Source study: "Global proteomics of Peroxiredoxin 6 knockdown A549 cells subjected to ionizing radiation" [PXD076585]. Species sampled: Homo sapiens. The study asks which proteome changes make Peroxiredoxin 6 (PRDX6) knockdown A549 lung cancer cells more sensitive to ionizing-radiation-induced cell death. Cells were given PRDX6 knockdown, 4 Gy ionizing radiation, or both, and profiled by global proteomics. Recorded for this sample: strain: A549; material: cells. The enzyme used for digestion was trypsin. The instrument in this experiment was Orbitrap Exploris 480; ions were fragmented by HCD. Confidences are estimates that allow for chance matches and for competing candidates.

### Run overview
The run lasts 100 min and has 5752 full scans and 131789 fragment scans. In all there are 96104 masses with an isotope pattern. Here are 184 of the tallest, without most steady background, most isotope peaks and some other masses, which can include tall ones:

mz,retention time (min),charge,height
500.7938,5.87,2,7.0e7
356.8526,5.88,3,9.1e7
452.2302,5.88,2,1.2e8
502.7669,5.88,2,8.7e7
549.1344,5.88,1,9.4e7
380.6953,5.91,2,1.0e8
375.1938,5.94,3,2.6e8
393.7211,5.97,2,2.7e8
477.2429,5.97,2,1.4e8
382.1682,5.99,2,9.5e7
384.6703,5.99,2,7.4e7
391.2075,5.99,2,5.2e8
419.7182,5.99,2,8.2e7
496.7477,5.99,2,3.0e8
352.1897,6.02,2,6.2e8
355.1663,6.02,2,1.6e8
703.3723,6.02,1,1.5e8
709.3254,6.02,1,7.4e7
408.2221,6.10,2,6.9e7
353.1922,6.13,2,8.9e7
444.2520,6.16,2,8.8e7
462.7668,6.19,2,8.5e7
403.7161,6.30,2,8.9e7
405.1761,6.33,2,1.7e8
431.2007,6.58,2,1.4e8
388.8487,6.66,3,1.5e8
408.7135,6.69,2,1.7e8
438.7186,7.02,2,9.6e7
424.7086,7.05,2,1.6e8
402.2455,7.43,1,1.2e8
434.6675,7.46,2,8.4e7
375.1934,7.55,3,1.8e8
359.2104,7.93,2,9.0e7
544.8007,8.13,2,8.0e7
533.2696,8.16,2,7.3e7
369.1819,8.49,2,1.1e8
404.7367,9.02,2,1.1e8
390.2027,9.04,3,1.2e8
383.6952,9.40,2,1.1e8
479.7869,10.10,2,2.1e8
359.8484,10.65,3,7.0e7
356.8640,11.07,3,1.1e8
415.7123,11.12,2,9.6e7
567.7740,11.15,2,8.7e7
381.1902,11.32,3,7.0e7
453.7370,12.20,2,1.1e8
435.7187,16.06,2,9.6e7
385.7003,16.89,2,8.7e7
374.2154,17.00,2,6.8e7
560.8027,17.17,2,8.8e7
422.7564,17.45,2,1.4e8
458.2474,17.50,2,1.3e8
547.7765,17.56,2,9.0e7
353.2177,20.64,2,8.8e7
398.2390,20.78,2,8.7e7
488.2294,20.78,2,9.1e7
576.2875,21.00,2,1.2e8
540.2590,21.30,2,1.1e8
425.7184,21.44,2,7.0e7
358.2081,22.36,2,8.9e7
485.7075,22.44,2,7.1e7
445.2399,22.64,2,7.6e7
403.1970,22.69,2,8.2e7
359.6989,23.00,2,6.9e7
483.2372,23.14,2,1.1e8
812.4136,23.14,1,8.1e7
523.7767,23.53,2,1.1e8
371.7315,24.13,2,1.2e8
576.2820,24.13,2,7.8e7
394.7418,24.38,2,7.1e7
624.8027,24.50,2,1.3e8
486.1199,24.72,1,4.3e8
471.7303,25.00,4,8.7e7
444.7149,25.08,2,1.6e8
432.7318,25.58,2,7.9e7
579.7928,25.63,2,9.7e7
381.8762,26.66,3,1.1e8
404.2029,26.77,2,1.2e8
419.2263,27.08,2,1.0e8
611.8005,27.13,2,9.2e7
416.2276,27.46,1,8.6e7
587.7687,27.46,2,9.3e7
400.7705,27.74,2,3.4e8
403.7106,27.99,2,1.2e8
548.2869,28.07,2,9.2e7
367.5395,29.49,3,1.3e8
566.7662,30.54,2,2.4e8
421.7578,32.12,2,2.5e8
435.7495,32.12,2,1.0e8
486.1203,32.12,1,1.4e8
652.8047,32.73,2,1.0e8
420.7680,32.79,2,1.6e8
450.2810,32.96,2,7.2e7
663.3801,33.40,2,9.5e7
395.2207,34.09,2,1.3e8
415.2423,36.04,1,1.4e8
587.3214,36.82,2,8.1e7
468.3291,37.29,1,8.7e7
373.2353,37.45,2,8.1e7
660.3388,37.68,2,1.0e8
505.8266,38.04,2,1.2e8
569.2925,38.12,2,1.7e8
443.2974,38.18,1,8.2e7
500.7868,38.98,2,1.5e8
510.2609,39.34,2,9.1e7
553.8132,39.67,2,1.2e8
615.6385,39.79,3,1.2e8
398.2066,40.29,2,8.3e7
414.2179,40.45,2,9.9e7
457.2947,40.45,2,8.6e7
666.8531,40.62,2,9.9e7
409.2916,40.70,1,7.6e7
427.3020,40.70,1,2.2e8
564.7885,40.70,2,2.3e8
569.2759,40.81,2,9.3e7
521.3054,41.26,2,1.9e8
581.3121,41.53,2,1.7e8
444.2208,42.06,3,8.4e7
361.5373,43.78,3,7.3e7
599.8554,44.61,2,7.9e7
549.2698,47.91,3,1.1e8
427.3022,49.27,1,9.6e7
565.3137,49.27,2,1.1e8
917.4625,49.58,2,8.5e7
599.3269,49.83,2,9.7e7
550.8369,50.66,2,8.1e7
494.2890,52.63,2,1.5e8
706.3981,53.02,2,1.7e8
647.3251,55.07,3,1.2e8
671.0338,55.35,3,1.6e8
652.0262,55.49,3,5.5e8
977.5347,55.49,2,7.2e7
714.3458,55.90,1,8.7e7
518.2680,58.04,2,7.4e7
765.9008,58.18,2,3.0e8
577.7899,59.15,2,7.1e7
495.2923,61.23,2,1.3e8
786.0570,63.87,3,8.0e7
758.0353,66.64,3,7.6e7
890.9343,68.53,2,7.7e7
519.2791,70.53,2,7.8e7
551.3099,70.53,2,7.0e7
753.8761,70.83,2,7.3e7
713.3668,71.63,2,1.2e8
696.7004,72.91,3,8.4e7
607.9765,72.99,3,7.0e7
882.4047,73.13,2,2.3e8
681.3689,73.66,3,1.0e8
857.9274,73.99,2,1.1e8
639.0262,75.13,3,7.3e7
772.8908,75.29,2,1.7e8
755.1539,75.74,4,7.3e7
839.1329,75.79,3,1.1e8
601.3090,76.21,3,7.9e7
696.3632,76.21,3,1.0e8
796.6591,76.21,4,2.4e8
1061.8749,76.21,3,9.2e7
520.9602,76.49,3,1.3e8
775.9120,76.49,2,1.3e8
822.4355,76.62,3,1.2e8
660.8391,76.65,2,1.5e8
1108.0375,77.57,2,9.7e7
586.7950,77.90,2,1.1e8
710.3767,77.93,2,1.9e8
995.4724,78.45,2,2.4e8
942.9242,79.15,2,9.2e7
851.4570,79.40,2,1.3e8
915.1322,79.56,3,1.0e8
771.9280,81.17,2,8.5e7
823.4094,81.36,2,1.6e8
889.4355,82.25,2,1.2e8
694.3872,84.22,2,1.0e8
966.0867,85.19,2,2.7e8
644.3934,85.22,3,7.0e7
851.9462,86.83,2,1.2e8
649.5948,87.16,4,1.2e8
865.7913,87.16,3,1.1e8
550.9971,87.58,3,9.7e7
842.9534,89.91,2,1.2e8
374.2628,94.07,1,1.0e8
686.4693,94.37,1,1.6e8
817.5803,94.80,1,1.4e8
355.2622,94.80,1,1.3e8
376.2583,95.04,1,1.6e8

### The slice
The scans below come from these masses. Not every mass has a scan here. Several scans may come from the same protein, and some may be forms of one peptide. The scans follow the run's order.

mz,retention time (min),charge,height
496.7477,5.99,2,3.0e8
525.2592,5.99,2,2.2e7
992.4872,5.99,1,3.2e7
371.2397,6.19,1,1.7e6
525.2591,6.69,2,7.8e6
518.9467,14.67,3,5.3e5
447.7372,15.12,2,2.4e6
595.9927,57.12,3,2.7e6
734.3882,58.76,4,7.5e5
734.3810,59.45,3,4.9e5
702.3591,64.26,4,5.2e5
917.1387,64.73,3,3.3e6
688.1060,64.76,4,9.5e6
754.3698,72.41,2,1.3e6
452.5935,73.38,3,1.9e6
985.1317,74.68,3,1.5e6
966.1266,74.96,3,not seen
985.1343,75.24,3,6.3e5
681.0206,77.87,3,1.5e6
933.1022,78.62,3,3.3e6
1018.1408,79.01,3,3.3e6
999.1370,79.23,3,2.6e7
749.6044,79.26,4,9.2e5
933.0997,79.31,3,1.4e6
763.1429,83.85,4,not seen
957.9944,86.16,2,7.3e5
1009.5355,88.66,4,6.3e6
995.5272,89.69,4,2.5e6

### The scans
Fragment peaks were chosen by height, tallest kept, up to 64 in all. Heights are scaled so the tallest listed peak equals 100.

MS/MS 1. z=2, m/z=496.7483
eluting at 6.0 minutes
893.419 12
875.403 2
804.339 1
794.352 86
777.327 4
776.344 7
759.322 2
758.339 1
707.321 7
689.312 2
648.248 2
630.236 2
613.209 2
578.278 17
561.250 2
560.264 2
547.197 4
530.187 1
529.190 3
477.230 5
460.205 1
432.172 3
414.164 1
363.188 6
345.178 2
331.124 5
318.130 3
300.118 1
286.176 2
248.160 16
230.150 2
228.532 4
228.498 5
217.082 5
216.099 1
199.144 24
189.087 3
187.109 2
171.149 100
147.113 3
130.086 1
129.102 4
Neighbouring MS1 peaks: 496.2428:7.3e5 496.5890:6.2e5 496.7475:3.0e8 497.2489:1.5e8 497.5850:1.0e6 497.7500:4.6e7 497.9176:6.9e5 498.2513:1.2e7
Sequences that fit:
#1 VVSETNDTK	0.99
From: Keratin, type I cytoskeletal 18 (KRT18, P05783) (or a close relative)
Assigned peaks: 147.113 y1, 248.160 y2, 363.188 y3, 477.230 y4, 578.278 y5, 707.321 y6, 794.352 y7, 893.419 y8, 199.144 b2, 286.176 b3, 129.102 y1-H2O, 130.086 y1-NH3, 230.150 y2-H2O, 345.178 y3-H2O, 460.205 y4-NH3, 560.264 y5-H2O, 561.250 y5-NH3, 689.312 y6-H2O, 776.344 y7-H2O, 777.327 y7-NH3, 875.403 y8-H2O, 171.149 a2, 187.109 internal VS, 189.087 internal SE-CO, 216.099 internal TN, 217.082 internal SE, 300.118 internal SET-H2O, 318.130 internal SET, 331.124 internal TND, 432.172 internal SETN

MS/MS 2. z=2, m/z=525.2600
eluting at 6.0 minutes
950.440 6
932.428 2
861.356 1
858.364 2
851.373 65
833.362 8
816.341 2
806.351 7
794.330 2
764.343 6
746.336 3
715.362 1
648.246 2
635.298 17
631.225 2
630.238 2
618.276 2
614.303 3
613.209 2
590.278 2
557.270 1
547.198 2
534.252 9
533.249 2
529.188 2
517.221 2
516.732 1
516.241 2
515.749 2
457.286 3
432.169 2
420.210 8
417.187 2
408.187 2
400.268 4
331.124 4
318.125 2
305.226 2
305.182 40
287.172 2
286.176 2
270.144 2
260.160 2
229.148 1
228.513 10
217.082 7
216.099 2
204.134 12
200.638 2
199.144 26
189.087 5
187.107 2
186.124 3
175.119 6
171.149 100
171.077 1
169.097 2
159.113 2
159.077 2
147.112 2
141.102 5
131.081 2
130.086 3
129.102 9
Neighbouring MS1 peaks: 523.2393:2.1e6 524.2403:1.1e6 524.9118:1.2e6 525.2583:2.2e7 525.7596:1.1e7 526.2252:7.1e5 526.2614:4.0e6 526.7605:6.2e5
Against scan 1, this peptide measures about 57.02 Da heavier. Recurring here: scan 1's b2 and b3. Shifted by that mass: that scan's y1 to 204.134, y2 to 305.182, y3 to 420.210, y4 to 534.252, y5 to 635.298.
Sequences that fit:
#1 VVSETNDTK[Carbamidomethyl]	0.75
#2 other	0.25
From: Keratin, type I cytoskeletal 18 (KRT18, P05783) (or a close relative), if the peptide is right
Assigned peaks: 204.134 y1, 305.182 y2, 420.210 y3, 534.252 y4, 635.298 y5, 764.343 y6, 851.373 y7, 950.440 y8, 199.144 b2, 286.176 b3, 186.124 y1-H2O, 187.107 y1-NH3, 287.172 y2-H2O, 516.241 y4-H2O, 517.221 y4-NH3, 618.276 y5-NH3, 746.336 y6-H2O, 833.362 y7-H2O, 417.187 y7-H2O²⁺, 932.428 y8-H2O, 171.149 a2, 189.087 internal SE-CO, 216.099 internal TN, 217.082 internal SE, 331.124 internal TND, 432.169 internal SETN

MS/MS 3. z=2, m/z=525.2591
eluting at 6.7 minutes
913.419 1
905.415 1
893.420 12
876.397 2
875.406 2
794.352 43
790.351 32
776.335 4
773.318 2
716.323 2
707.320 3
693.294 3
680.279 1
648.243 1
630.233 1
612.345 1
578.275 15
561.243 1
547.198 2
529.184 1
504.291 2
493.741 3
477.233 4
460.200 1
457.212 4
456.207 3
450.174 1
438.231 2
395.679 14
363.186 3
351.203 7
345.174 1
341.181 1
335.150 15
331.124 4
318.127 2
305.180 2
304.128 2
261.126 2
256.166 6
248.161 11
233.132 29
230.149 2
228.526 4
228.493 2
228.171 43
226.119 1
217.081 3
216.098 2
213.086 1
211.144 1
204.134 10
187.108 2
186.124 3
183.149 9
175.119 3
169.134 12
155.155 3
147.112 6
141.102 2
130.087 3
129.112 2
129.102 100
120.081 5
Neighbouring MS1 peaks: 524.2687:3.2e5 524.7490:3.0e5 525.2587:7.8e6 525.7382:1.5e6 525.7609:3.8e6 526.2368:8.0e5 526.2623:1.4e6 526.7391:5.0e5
Relative to scan 1, the neutral mass is about 57.02 Da heavier. Shared peaks include scan 1's y1, y2, y3, y4, y5, y6, y7 and y8. Shifted by that mass: that scan's b2 to 256.166.
Sequences that fit:
#1 [Carbamidomethyl]-VVSETNDTK	0.90
From: Keratin, type I cytoskeletal 18 (KRT18, P05783) (or a close relative)
Assigned peaks: 147.112 y1, 248.161 y2, 363.186 y3, 477.233 y4, 578.275 y5, 707.320 y6, 794.352 y7, 893.420 y8, 256.166 b2, 130.087 y1-NH3, 230.149 y2-H2O, 345.174 y3-H2O, 460.200 y4-NH3, 776.335 y7-H2O, 875.406 y8-H2O, 876.397 y8-NH3, 129.102 a1, 228.171 a2, 187.108 internal VS, 216.098 internal TN, 217.081 internal SE, 318.127 internal SET, 331.124 internal TND

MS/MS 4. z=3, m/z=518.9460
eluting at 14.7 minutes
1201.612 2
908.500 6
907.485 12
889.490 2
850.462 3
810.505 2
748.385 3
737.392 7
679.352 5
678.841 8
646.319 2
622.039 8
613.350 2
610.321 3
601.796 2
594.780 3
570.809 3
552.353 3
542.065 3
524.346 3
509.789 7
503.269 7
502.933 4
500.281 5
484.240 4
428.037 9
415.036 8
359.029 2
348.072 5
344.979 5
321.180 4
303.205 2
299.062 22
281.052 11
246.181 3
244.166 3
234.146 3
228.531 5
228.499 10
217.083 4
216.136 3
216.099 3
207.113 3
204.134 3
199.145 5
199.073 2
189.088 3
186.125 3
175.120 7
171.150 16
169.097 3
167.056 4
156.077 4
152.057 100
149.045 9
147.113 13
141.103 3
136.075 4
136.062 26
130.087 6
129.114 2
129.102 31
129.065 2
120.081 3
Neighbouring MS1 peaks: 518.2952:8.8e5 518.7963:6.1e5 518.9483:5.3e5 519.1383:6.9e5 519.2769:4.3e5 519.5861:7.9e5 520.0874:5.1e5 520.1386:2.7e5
Sequences that fit:
#1 VVSETNDTK[Carbamidomethyl]VLRH	0.35
#2 other	0.65
From: Keratin, type I cytoskeletal 18 (KRT18, P05783) (or a close relative), if the peptide is right
Assigned peaks: 156.077 y1, 810.505 y6, 570.809 y9²⁺, 678.841 y11²⁺, 199.145 b2, 908.500 y7-NH3, 171.150 a2, 129.114 immonium R

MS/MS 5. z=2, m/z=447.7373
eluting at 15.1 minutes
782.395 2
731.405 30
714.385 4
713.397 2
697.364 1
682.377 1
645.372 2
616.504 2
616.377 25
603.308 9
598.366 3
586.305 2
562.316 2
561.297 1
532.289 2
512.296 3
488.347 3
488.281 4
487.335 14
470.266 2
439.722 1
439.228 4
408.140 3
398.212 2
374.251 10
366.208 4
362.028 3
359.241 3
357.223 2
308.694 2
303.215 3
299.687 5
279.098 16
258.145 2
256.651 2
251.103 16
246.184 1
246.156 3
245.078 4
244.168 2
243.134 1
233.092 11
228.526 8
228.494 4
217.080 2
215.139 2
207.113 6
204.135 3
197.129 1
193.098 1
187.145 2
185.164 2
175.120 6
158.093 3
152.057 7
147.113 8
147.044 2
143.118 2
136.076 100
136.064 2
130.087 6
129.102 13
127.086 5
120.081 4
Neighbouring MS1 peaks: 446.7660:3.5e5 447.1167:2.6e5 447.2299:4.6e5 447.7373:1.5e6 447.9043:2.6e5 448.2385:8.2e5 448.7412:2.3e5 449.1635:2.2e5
Sequences that fit:
#1 YDELARK	0.99
From: Keratin, type I cytoskeletal 18 (KRT18, P05783) (or a close relative)
Assigned peaks: 147.113 y1, 303.215 y2, 374.251 y3, 487.335 y4, 244.168 y4²⁺, 616.377 y5, 308.694 y5²⁺, 731.405 y6, 366.208 y6²⁺, 279.098 b2, 408.140 b3, 129.102 y1-H2O, 130.087 y1-NH3, 357.223 y3-NH3, 598.366 y5-H2O, 299.687 y5-H2O²⁺, 713.397 y6-H2O, 251.103 a2, 439.228 precursor-NH3²⁺, 215.139 internal EL-CO, 217.080 internal DE-CO, 243.134 internal EL, 245.078 internal DE, 136.076 immonium Y

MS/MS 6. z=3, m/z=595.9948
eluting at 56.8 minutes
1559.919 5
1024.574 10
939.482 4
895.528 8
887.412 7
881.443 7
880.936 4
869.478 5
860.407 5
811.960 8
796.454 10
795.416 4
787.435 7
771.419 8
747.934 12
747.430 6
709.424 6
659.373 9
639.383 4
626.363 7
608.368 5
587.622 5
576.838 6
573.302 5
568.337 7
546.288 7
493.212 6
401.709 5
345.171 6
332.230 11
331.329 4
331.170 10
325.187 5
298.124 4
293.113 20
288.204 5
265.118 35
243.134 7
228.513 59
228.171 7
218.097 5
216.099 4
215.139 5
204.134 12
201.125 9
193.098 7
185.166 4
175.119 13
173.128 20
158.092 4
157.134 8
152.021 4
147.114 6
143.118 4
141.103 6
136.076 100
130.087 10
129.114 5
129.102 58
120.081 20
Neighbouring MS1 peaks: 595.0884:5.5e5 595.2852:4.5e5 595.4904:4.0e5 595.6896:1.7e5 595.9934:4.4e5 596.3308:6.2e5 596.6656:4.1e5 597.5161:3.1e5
Sequences that fit:
#1 YEEIVKEVSTYIK[Carbamidomethyl]K	0.75
#2 other	0.25
From: Elongation factor 1-alpha 1 (EEF1A1, P68104) (or a close relative), if the peptide is right
Assigned peaks: 147.114 y1, 332.230 y2, 608.368 y4, 709.424 y5, 796.454 y6, 895.528 y7, 1024.574 y8, 576.838 y9²⁺, 626.363 y10²⁺, 747.430 y12²⁺, 811.960 y13²⁺, 293.113 b2, 129.102 y1-H2O, 130.087 y1-NH3, 265.118 a2, 136.076 immonium Y

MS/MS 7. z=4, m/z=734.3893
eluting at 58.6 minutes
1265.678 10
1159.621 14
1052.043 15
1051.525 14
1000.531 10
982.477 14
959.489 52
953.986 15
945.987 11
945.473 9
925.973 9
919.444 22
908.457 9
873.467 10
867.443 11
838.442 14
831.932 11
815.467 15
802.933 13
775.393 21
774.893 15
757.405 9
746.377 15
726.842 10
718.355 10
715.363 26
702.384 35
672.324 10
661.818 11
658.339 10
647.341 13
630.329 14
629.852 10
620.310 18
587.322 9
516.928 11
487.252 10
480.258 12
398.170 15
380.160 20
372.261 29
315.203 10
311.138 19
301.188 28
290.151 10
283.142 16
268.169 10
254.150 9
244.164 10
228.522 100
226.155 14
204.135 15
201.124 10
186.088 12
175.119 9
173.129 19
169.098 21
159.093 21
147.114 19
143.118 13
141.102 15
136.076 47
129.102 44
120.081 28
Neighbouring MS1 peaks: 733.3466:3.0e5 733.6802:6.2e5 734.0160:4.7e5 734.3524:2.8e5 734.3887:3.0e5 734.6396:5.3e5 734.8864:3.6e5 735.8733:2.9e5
Sequences that fit:
#1 KNHEEEVKGLQAQIASSGLTVEVD[Carbamidomethyl]APK	0.35
#2 other	0.65
From: Keratin, type I cytoskeletal 18 (KRT18, P05783) (or a close relative), if the peptide is right
Assigned peaks: 147.114 y1, 244.164 y2, 315.203 y3, 487.252 y4, 715.363 y6, 630.329 y12²⁺, 1051.525 b9, 746.377 b13²⁺, 838.442 b15²⁺, 953.986 b18²⁺, 129.102 y1-H2O, 226.155 y2-H2O, 311.138 b5-NH3²⁺, 945.473 b18-NH3²⁺, 1052.043 b20-H2O²⁺

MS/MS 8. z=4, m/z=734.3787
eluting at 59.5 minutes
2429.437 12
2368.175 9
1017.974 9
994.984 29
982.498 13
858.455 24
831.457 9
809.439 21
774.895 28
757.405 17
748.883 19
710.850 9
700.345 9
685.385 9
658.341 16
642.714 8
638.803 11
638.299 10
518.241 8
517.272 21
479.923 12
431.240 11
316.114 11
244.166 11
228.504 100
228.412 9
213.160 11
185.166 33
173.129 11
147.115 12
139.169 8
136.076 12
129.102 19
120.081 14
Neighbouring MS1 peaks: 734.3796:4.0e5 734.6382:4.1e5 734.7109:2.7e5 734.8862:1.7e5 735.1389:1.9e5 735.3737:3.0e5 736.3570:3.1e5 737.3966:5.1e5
Sequences that fit:
#1 KNHEEEVK[Carbamidomethyl]GLQAQIASSGLTVEVDAPK	0.15
#2 KNHEEE[Carbamidomethyl]VKGLQAQIASSGLTVEVDAPK	0.05
#3 KNH[Carbamidomethyl]EEEVKGLQAQIASSGLTVEVDAPK	0.05
#4 other	0.75
The peaks do not settle the modification site.
From: Keratin, type I cytoskeletal 18 (KRT18, P05783) (or a close relative), if the peptide is right
Assigned peaks for the leading candidate: 147.115 y1, 244.166 y2, 658.341 y6, 757.405 y7, 858.455 y8, 809.439 y23³⁺, 638.299 b5, 710.850 b12²⁺, 774.895 b13²⁺, 982.498 b18²⁺, 129.102 y1-H2O

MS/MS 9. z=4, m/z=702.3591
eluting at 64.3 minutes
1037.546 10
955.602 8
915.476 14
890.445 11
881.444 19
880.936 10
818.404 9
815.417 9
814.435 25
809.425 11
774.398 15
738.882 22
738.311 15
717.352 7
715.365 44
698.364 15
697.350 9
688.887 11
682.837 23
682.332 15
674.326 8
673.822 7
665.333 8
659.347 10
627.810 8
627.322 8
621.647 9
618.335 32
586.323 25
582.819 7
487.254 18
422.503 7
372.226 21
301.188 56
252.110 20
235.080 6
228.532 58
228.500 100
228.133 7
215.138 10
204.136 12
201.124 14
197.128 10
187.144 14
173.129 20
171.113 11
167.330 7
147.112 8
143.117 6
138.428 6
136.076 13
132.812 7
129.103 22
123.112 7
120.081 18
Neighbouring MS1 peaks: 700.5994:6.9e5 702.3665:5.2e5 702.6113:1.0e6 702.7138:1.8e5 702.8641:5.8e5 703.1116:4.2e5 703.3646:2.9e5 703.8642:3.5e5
Sequences that fit: unknown

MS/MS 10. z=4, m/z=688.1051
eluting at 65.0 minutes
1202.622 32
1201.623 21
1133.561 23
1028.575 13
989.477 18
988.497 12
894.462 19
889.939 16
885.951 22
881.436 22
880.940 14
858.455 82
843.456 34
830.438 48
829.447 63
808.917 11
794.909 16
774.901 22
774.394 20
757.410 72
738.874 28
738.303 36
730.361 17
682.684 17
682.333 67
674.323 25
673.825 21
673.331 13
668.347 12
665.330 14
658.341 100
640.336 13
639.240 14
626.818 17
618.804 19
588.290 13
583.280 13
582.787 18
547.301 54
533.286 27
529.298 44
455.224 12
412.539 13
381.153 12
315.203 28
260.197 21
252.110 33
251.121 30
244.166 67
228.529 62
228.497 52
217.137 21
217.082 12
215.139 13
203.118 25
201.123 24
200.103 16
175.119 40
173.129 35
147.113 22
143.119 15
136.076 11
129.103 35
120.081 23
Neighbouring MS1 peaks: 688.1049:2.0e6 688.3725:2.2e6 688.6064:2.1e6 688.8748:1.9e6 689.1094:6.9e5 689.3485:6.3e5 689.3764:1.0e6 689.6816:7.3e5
Sequences that fit:
#1 NHEEEVKGLQAQIASSGLTVEVDAPK	0.99
From: Keratin, type I cytoskeletal 18 (KRT18, P05783) (or a close relative)
Assigned peaks: 147.113 y1, 244.166 y2, 315.203 y3, 529.298 y5, 658.341 y6, 757.410 y7, 858.455 y8, 1028.575 y10, 1202.622 y12, 252.110 b2, 381.153 b3, 639.240 b5, 738.303 b6, 582.787 b10²⁺, 412.539 b11³⁺, 682.333 b12²⁺, 455.224 b12³⁺, 738.874 b13²⁺, 774.394 b14²⁺, 889.939 b17²⁺, 129.103 y1-H2O, 640.336 y6-H2O, 673.331 b12-H2O²⁺, 673.825 b12-NH3²⁺, 730.361 b13-NH3²⁺, 880.940 b17-H2O²⁺, 988.497 b19-NH3²⁺, 173.129 internal TV-CO, 200.103 internal QA, 201.123 internal TV, 215.139 internal LT, 674.323 b12-NH3²⁺+i, 774.901 b14²⁺+i, 881.436 b17-H2O²⁺+i

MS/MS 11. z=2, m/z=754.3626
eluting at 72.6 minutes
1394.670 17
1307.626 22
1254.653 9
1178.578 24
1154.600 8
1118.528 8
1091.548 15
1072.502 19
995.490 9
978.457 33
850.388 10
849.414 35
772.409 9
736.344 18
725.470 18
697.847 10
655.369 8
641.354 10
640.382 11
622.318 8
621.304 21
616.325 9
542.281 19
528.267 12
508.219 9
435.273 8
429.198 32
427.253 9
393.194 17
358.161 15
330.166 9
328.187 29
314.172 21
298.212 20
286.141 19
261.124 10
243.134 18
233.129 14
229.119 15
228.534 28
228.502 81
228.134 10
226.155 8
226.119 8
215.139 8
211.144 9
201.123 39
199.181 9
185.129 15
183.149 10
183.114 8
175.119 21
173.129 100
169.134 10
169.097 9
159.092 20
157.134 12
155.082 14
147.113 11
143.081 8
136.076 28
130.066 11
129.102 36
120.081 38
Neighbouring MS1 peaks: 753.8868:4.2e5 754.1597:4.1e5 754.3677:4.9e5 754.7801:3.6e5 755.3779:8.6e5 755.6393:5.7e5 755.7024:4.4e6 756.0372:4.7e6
Sequences that fit:
#1 TVQ[Deamidated]SLEIDLDSMR	0.90
From: Keratin, type I cytoskeletal 18 (KRT18, P05783) (or a close relative)
Assigned peaks: 175.119 y1, 393.194 y3, 508.219 y4, 621.304 y5, 849.414 y7, 978.457 y8, 1091.548 y9, 1178.578 y10, 1307.626 y11, 201.123 b2, 330.166 b3, 772.409 b7, 183.114 b2-H2O, 173.129 a2, 358.161 internal EID

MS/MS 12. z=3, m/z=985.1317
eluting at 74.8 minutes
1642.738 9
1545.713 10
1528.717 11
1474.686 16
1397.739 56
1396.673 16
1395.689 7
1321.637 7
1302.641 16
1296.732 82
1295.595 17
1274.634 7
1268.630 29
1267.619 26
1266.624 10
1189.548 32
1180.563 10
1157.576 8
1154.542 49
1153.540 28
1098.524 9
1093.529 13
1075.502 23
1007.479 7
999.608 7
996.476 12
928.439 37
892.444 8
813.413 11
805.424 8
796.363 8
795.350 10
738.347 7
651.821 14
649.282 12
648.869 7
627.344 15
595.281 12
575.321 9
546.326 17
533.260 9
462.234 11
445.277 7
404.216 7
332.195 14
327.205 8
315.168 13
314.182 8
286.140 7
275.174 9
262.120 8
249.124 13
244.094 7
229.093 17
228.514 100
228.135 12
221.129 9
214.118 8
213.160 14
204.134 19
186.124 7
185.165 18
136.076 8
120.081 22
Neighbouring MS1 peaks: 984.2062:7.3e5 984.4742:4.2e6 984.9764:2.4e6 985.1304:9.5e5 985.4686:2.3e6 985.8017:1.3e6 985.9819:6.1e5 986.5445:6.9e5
Sequences that fit: no reliable match

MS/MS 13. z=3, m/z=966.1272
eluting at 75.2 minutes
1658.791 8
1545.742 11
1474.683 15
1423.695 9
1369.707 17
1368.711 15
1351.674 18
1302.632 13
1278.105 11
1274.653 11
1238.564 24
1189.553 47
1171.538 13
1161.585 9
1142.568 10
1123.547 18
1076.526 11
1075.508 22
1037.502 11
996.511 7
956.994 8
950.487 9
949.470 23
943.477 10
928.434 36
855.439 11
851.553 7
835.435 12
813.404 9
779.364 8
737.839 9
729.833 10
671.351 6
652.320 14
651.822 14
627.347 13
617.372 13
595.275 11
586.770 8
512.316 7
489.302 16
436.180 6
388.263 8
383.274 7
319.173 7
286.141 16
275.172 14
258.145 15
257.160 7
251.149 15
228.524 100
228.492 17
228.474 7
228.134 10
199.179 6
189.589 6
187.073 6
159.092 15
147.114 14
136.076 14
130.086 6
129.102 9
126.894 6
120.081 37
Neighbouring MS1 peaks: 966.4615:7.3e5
Sequences that fit:
#1 RLLEDGEDFNLGDALDSSNSMQTIQK	0.99
From: Keratin, type I cytoskeletal 18 (KRT18, P05783) (or a close relative)
Assigned peaks: 147.114 y1, 275.172 y2, 489.302 y4, 617.372 y5, 835.435 y7, 949.470 y8, 1123.547 y10, 1238.564 y11, 1351.674 y12, 383.274 b3, 512.316 b4, 627.347 b5, 813.404 b7, 928.434 b8, 1075.508 b9, 1189.553 b10, 595.275 b10²⁺, 1302.632 b11, 651.822 b11²⁺, 1474.683 b13, 737.839 b13²⁺, 1545.742 b14, 1658.791 b15, 129.102 y1-H2O, 130.086 y1-NH3, 257.160 y2-H2O, 258.145 y2-NH3, 1171.538 b10-H2O, 586.770 b10-NH3²⁺, 187.073 internal GE, 228.134 internal NL, 286.141 internal LGD, 120.081 immonium F, 652.320 b11²⁺+i

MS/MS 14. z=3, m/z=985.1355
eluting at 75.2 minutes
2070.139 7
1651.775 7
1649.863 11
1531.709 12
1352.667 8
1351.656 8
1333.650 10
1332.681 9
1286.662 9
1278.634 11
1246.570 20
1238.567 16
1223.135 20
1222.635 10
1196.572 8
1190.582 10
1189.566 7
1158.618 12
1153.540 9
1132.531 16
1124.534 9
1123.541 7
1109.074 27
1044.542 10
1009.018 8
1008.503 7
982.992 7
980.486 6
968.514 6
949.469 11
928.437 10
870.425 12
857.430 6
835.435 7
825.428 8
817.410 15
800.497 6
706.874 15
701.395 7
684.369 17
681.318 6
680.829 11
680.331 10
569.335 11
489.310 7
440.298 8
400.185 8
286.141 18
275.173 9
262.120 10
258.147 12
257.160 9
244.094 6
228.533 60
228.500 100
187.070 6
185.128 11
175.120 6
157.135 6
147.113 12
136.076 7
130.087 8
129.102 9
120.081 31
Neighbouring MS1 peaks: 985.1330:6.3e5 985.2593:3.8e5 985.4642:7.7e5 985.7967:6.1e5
Against scan 13, the neutral mass is about 57.02 Da heavier. The peaks in common include scan 13's y1, y2, y4, y7, y8, y10, y11 and y12. Shifted by that mass: that scan's b3 to 440.298, b4 to 569.335, b5 to 684.369, b7 to 870.425, b9 to 1132.531.
Sequences that fit:
#1 [Carbamidomethyl]-RLLEDGEDFNLGDALDSSNSMQTIQK	0.65
#2 other	0.35
From: Keratin, type I cytoskeletal 18 (KRT18, P05783) (or a close relative), if the peptide is right
Assigned peaks: 147.113 y1, 275.173 y2, 489.310 y4, 835.435 y7, 949.469 y8, 1123.541 y10, 1238.567 y11, 1351.656 y12, 440.298 b3, 569.335 b4, 684.369 b5, 870.425 b7, 1132.531 b9, 1246.570 b10, 680.331 b11²⁺, 1531.709 b13, 129.102 y1-H2O, 130.087 y1-NH3, 257.160 y2-H2O, 258.147 y2-NH3, 1333.650 y12-H2O, 244.094 internal GDA, 286.141 internal LGD, 400.185 internal NLGD, 120.081 immonium F, 680.829 b11²⁺+i, 1124.534 y10+i, 1352.667 y12+i

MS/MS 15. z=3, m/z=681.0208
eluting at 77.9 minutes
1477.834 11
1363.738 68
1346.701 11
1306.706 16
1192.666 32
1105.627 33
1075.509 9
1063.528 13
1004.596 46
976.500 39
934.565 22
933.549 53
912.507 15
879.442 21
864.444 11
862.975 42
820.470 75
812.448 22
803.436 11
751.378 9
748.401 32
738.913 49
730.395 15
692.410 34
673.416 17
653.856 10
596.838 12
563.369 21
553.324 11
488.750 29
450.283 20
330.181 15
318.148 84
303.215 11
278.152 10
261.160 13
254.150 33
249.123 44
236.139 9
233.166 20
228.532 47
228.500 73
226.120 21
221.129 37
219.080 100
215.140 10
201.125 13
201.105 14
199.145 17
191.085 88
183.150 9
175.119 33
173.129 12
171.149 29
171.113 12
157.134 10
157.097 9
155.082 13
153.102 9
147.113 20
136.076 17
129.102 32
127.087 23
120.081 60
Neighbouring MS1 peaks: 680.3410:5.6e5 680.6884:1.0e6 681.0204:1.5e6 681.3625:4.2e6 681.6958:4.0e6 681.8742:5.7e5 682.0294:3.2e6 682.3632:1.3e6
Sequences that fit:
#1 MSATFIGNNTAIQELFKR	0.99
From: Tubulin beta-8 chain (TUBB8, Q3ZCM7)
Assigned peaks: 175.119 y1, 303.215 y2, 450.283 y3, 563.369 y4, 692.410 y5, 820.470 y6, 933.549 y7, 1004.596 y8, 1105.627 y9, 553.324 y9²⁺, 219.080 b2, 803.436 y6-NH3, 191.085 a2, 120.081 immonium F

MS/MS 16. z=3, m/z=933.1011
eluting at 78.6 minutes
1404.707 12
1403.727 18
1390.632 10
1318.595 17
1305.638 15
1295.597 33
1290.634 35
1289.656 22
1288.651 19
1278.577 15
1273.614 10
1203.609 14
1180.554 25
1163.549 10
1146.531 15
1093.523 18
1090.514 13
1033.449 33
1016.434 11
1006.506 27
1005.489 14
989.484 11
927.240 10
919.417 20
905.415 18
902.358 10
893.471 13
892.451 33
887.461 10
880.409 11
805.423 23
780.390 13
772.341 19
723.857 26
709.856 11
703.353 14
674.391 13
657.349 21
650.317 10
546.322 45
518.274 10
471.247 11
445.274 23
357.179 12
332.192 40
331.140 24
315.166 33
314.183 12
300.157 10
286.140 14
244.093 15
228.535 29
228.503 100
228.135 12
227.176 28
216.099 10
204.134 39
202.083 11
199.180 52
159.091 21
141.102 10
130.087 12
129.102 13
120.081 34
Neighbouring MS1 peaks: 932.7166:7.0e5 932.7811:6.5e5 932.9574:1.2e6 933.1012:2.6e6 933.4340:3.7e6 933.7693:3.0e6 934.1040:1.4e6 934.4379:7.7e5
Sequences that fit: no reliable match

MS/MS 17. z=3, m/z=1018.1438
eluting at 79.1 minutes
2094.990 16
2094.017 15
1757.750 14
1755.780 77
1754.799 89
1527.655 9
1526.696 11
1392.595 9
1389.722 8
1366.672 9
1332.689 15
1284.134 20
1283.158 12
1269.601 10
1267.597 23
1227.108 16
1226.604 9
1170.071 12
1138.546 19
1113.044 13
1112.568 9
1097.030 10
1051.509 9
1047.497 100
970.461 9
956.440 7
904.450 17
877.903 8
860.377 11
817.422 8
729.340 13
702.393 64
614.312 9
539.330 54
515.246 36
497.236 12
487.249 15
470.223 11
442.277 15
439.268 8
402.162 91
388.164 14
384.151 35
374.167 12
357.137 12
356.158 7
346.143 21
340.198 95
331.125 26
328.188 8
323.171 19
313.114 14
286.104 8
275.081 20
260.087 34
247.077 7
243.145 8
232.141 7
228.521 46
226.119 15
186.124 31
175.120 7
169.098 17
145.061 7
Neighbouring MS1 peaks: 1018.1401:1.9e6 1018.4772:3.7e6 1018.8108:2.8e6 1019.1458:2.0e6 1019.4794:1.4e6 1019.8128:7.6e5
Sequences that fit:
#1 SGDAAIVDMVPGK[Carbamidomethyl]PMC[Carbamidomethyl]VESFSDYPPLGR	0.70
#2 other	0.30
From: Elongation factor 1-alpha 1 (EEF1A1, P68104) (or a close relative), if the peptide is right
Assigned peaks: 175.120 y1, 232.141 y2, 442.277 y4, 539.330 y5, 702.393 y6, 817.422 y7, 904.450 y8, 1051.509 y9, 1138.546 y10, 1267.597 y11, 1366.672 y12, 1526.696 y13, 1754.799 y15, 877.903 y15²⁺, 970.461 y16²⁺, 2094.017 y18, 1047.497 y18²⁺, 1097.030 y19²⁺, 1269.601 y22²⁺, 145.061 b2, 260.087 b3, 331.125 b4, 402.162 b5, 515.246 b6, 614.312 b7, 729.340 b8, 860.377 b9, 313.114 b4-H2O, 384.151 b5-H2O, 497.236 b6-H2O, 374.167 a5, 487.249 a6, 243.145 internal GK[Carbamidomethyl], 247.077 internal DM, 328.188 internal IVD, 340.198 internal PGK[Carbamidomethyl], 346.143 internal VDM, 439.268 internal VPGK[Carbamidomethyl]

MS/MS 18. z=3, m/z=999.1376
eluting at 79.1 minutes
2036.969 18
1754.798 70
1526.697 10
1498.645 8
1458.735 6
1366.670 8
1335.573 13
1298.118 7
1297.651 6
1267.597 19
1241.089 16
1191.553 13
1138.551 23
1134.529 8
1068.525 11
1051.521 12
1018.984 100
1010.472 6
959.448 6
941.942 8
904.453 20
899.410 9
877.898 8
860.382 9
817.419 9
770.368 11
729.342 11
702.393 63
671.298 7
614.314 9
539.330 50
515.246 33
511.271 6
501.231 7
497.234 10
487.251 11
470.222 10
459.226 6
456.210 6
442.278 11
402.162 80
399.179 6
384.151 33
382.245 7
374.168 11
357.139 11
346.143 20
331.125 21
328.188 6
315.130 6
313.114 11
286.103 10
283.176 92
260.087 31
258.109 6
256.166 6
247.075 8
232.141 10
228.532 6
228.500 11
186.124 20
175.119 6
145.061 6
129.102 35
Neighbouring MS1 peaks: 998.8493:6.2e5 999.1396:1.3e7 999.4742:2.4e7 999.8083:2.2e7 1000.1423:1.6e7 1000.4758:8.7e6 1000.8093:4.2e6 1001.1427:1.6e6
Sequences that fit:
#1 SGDAAIVDMVPGKPMC[Carbamidomethyl]VESFSDYPPLGR	0.99
From: Elongation factor 1-alpha 1 (EEF1A1, P68104) (or a close relative)
Assigned peaks: 175.119 y1, 232.141 y2, 442.278 y4, 539.330 y5, 702.393 y6, 817.419 y7, 904.453 y8, 1051.521 y9, 1138.551 y10, 1267.597 y11, 1366.670 y12, 1526.697 y13, 1754.798 y15, 877.898 y15²⁺, 941.942 y16²⁺, 2036.969 y18, 1018.984 y18²⁺, 1068.525 y19²⁺, 1191.553 y21²⁺, 1241.089 y22²⁺, 145.061 b2, 260.087 b3, 331.125 b4, 402.162 b5, 515.246 b6, 614.314 b7, 729.342 b8, 860.382 b9, 959.448 b10, 1010.472 y18-NH3²⁺, 313.114 b4-H2O, 384.151 b5-H2O, 497.234 b6-H2O, 374.168 a5, 487.251 a6, 186.124 internal GK, 247.075 internal DM, 256.166 internal AAI, 258.109 internal DAA, 283.176 internal PGK, 315.130 internal GDAA, 328.188 internal IVD, 346.143 internal VDM, 382.245 internal VPGK, 459.226 internal IVDM, 511.271 internal PGKPM, 671.298 internal PGKPMC[Carbamidomethyl]

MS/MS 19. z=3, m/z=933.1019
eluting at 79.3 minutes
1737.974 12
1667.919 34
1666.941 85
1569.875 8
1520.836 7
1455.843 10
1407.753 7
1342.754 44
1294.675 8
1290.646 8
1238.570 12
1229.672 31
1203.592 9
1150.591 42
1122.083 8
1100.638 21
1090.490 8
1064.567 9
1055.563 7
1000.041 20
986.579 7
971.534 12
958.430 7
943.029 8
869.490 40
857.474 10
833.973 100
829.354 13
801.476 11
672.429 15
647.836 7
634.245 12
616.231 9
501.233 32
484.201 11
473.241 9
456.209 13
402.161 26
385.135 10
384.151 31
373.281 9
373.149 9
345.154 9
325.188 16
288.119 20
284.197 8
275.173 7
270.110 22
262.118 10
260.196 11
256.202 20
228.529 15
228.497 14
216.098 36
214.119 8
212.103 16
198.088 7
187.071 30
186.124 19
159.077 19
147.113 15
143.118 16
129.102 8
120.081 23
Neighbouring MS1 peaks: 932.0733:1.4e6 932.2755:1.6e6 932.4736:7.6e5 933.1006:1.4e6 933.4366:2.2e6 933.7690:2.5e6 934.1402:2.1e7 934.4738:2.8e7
Sequences that fit:
#1 [Carbamidomethyl]-LLEDGEDFNLGDALDSSNSMQTIQK	0.30
#2 other	0.70
From: Keratin, type I cytoskeletal 18 (KRT18, P05783) (or a close relative), if the peptide is right
Assigned peaks: 147.113 y1, 275.173 y2, 1238.570 y11, 284.197 b2, 829.354 b7, 129.102 y1-H2O, 143.118 a1, 256.202 a2, 120.081 immonium F

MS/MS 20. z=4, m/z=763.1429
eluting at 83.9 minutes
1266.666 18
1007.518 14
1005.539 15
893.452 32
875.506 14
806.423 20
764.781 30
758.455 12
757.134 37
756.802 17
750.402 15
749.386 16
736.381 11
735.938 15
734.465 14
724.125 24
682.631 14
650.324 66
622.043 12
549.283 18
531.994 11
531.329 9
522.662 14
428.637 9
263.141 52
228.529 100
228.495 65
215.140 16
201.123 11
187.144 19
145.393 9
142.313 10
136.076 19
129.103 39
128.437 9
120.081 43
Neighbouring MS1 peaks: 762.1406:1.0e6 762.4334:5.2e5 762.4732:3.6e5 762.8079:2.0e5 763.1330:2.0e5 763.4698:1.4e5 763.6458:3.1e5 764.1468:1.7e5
Sequences that fit:
#1 TLKLPTPTYGDLN[Deamidated]HLVSATMSGVTTC[Carbamidomethyl]LR picked at isotope +2	0.50
#2 TLKLPTPTYGDLNHLVSATMSGVTTC[Carbamidomethyl]LR picked at isotope +3	0.10
#3 other	0.40
The 1 Da shift has two readings: isotope or deamidation.
From: Tubulin beta-8 chain (TUBB8, Q3ZCM7) (or a close relative), if the peptide is right
Assigned peaks for the leading candidate: 549.283 y4, 650.324 y5, 806.423 y7, 893.452 y8, 215.140 b2, 187.144 a2, 136.076 immonium Y

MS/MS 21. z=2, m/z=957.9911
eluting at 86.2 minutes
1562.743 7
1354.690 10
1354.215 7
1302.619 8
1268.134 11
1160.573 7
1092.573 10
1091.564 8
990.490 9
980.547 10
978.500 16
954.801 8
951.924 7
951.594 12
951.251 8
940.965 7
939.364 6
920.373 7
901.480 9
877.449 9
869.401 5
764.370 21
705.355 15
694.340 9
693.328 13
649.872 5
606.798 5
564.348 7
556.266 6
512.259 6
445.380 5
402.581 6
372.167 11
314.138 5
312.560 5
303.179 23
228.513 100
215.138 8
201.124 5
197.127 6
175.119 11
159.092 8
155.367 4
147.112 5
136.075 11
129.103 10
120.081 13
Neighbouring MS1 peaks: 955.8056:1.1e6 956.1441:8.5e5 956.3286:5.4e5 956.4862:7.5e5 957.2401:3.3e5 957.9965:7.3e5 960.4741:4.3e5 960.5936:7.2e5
Sequences that fit: unassigned

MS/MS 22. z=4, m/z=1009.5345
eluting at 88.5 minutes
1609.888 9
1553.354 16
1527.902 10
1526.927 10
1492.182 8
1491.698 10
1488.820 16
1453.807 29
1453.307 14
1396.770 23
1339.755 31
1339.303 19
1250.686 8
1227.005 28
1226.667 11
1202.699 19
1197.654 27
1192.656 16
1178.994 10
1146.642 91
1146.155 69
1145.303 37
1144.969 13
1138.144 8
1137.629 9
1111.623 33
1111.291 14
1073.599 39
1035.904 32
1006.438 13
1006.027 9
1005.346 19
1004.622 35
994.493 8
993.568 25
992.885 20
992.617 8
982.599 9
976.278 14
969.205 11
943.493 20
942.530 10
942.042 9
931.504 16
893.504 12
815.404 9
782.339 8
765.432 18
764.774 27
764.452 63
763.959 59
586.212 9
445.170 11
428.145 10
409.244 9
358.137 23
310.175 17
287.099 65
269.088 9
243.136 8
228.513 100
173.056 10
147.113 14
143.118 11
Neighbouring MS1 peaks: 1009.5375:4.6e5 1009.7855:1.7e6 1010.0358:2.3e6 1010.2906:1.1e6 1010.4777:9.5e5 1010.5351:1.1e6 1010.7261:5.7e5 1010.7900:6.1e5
Sequences that fit:
#1 DGNASGTTLLEALDC[Carbamidomethyl]ILPPTRPTDK[Carbamidomethyl]PLRLPLQDVYK	0.25
#2 DGNASGTTLLEALDC[Carbamidomethyl]ILPPTRPTDKPLRLPLQD[Carbamidomethyl]VYK	0.10
#3 other	0.65
The peaks do not settle the modification site.
From: Elongation factor 1-alpha 1 (EEF1A1, P68104) (or a close relative), if the peptide is right
Assigned peaks for the leading candidate: 147.113 y1, 310.175 y2, 409.244 y3, 1526.927 y12, 763.959 y12²⁺, 1146.155 y19²⁺, 1202.699 y20²⁺, 1396.770 y23²⁺, 931.504 y23³⁺, 1453.307 y24²⁺, 969.205 y24³⁺, 1488.820 y25²⁺, 992.885 y25³⁺, 1553.354 y26²⁺, 1035.904 y26³⁺, 1609.888 y27²⁺, 1073.599 y27³⁺, 1111.291 y28³⁺, 1144.969 y29³⁺, 1197.654 y31³⁺, 1226.667 y32³⁺, 173.056 b2, 287.099 b3, 358.137 b4, 445.170 b5, 1137.629 y19-NH3²⁺, 269.088 b3-H2O, 428.145 b5-NH3, 586.212 b7-NH3, 243.136 internal LE, 1111.623 y28³⁺+i, 1145.303 y29³⁺+i, 1227.005 y32³⁺+i, 1453.807 y24²⁺+i

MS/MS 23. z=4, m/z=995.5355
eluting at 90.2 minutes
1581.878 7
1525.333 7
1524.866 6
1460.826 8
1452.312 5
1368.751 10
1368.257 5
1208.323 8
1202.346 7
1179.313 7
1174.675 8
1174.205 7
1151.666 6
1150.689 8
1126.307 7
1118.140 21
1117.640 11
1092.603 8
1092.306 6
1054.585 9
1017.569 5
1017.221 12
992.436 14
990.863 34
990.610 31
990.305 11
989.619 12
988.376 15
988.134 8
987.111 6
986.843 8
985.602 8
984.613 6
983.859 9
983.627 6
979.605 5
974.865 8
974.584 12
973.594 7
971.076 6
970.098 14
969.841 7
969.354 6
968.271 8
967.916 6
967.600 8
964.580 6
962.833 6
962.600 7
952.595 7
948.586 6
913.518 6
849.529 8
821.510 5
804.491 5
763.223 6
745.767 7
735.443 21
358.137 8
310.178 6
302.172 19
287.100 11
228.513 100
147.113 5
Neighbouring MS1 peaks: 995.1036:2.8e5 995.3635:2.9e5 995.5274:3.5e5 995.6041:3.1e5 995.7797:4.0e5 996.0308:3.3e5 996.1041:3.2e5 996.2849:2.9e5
Sequences that fit: no confident match

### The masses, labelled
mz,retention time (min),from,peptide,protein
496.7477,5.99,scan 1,VVSETNDTK,KRT18 (or a close relative)
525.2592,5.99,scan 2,VVSETNDTK[Carbamidomethyl] (uncertain),"KRT18 (or a close relative), if the peptide is right"
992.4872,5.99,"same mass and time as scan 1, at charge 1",VVSETNDTK,KRT18 (or a close relative)
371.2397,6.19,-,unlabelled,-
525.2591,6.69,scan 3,[Carbamidomethyl]-VVSETNDTK,KRT18 (or a close relative)
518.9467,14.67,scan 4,VVSETNDTK[Carbamidomethyl]VLRH (only a guess),"KRT18 (or a close relative), if the peptide is right"
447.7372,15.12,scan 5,YDELARK,KRT18 (or a close relative)
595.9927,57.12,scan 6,YEEIVKEVSTYIK[Carbamidomethyl]K (uncertain),"EEF1A1 (or a close relative), if the peptide is right"
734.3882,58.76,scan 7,KNHEEEVKGLQAQIASSGLTVEVD[Carbamidomethyl]APK (only a guess),"KRT18 (or a close relative), if the peptide is right"
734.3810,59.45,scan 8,KNHEEEVK[Carbamidomethyl]GLQAQIASSGLTVEVDAPK (only a guess),"KRT18 (or a close relative), if the peptide is right"
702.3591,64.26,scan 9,unlabelled,-
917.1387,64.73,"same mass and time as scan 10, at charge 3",NHEEEVKGLQAQIASSGLTVEVDAPK,KRT18 (or a close relative)
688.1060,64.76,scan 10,NHEEEVKGLQAQIASSGLTVEVDAPK,KRT18 (or a close relative)
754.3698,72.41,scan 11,TVQ[Deamidated]SLEIDLDSMR,KRT18 (or a close relative)
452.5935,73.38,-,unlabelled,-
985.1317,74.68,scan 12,unlabelled,-
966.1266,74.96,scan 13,RLLEDGEDFNLGDALDSSNSMQTIQK,KRT18 (or a close relative)
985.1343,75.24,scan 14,[Carbamidomethyl]-RLLEDGEDFNLGDALDSSNSMQTIQK (uncertain),"KRT18 (or a close relative), if the peptide is right"
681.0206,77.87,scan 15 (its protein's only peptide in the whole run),MSATFIGNNTAIQELFKR,TUBB8 (rests on one peptide)
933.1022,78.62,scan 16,unlabelled,-
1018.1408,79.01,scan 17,SGDAAIVDMVPGK[Carbamidomethyl]PMC[Carbamidomethyl]VESFSDYPPLGR (uncertain),"EEF1A1 (or a close relative), if the peptide is right"
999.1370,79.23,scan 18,SGDAAIVDMVPGKPMC[Carbamidomethyl]VESFSDYPPLGR,EEF1A1 (or a close relative)
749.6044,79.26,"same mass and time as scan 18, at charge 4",SGDAAIVDMVPGKPMC[Carbamidomethyl]VESFSDYPPLGR,EEF1A1 (or a close relative)
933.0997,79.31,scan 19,[Carbamidomethyl]-LLEDGEDFNLGDALDSSNSMQTIQK (only a guess),"KRT18 (or a close relative), if the peptide is right"
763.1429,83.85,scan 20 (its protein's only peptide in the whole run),TLKLPTPTYGDLN[Deamidated]HLVSATMSGVTTC[Carbamidomethyl]LR picked at isotope +2 (uncertain),"TUBB8 (or a close relative), if the peptide is right (rests on one peptide)"
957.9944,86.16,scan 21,unlabelled,-
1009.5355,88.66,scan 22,DGNASGTTLLEALDC[Carbamidomethyl]ILPPTRPTDK[Carbamidomethyl]PLRLPLQDVYK (only a guess),"EEF1A1 (or a close relative), if the peptide is right"
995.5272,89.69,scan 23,unlabelled,-

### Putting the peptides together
- Scans 1, 3, 5, 10, 11 and 13: 5 peptides of Keratin, type I cytoskeletal 18 (KRT18, P05783). These scans cover residues 216-241, 256-262, 302-314, 382-407 and 418-426 of its 430 residues. Scans 2, 4, 7, 8, 14 and 19 may belong here too.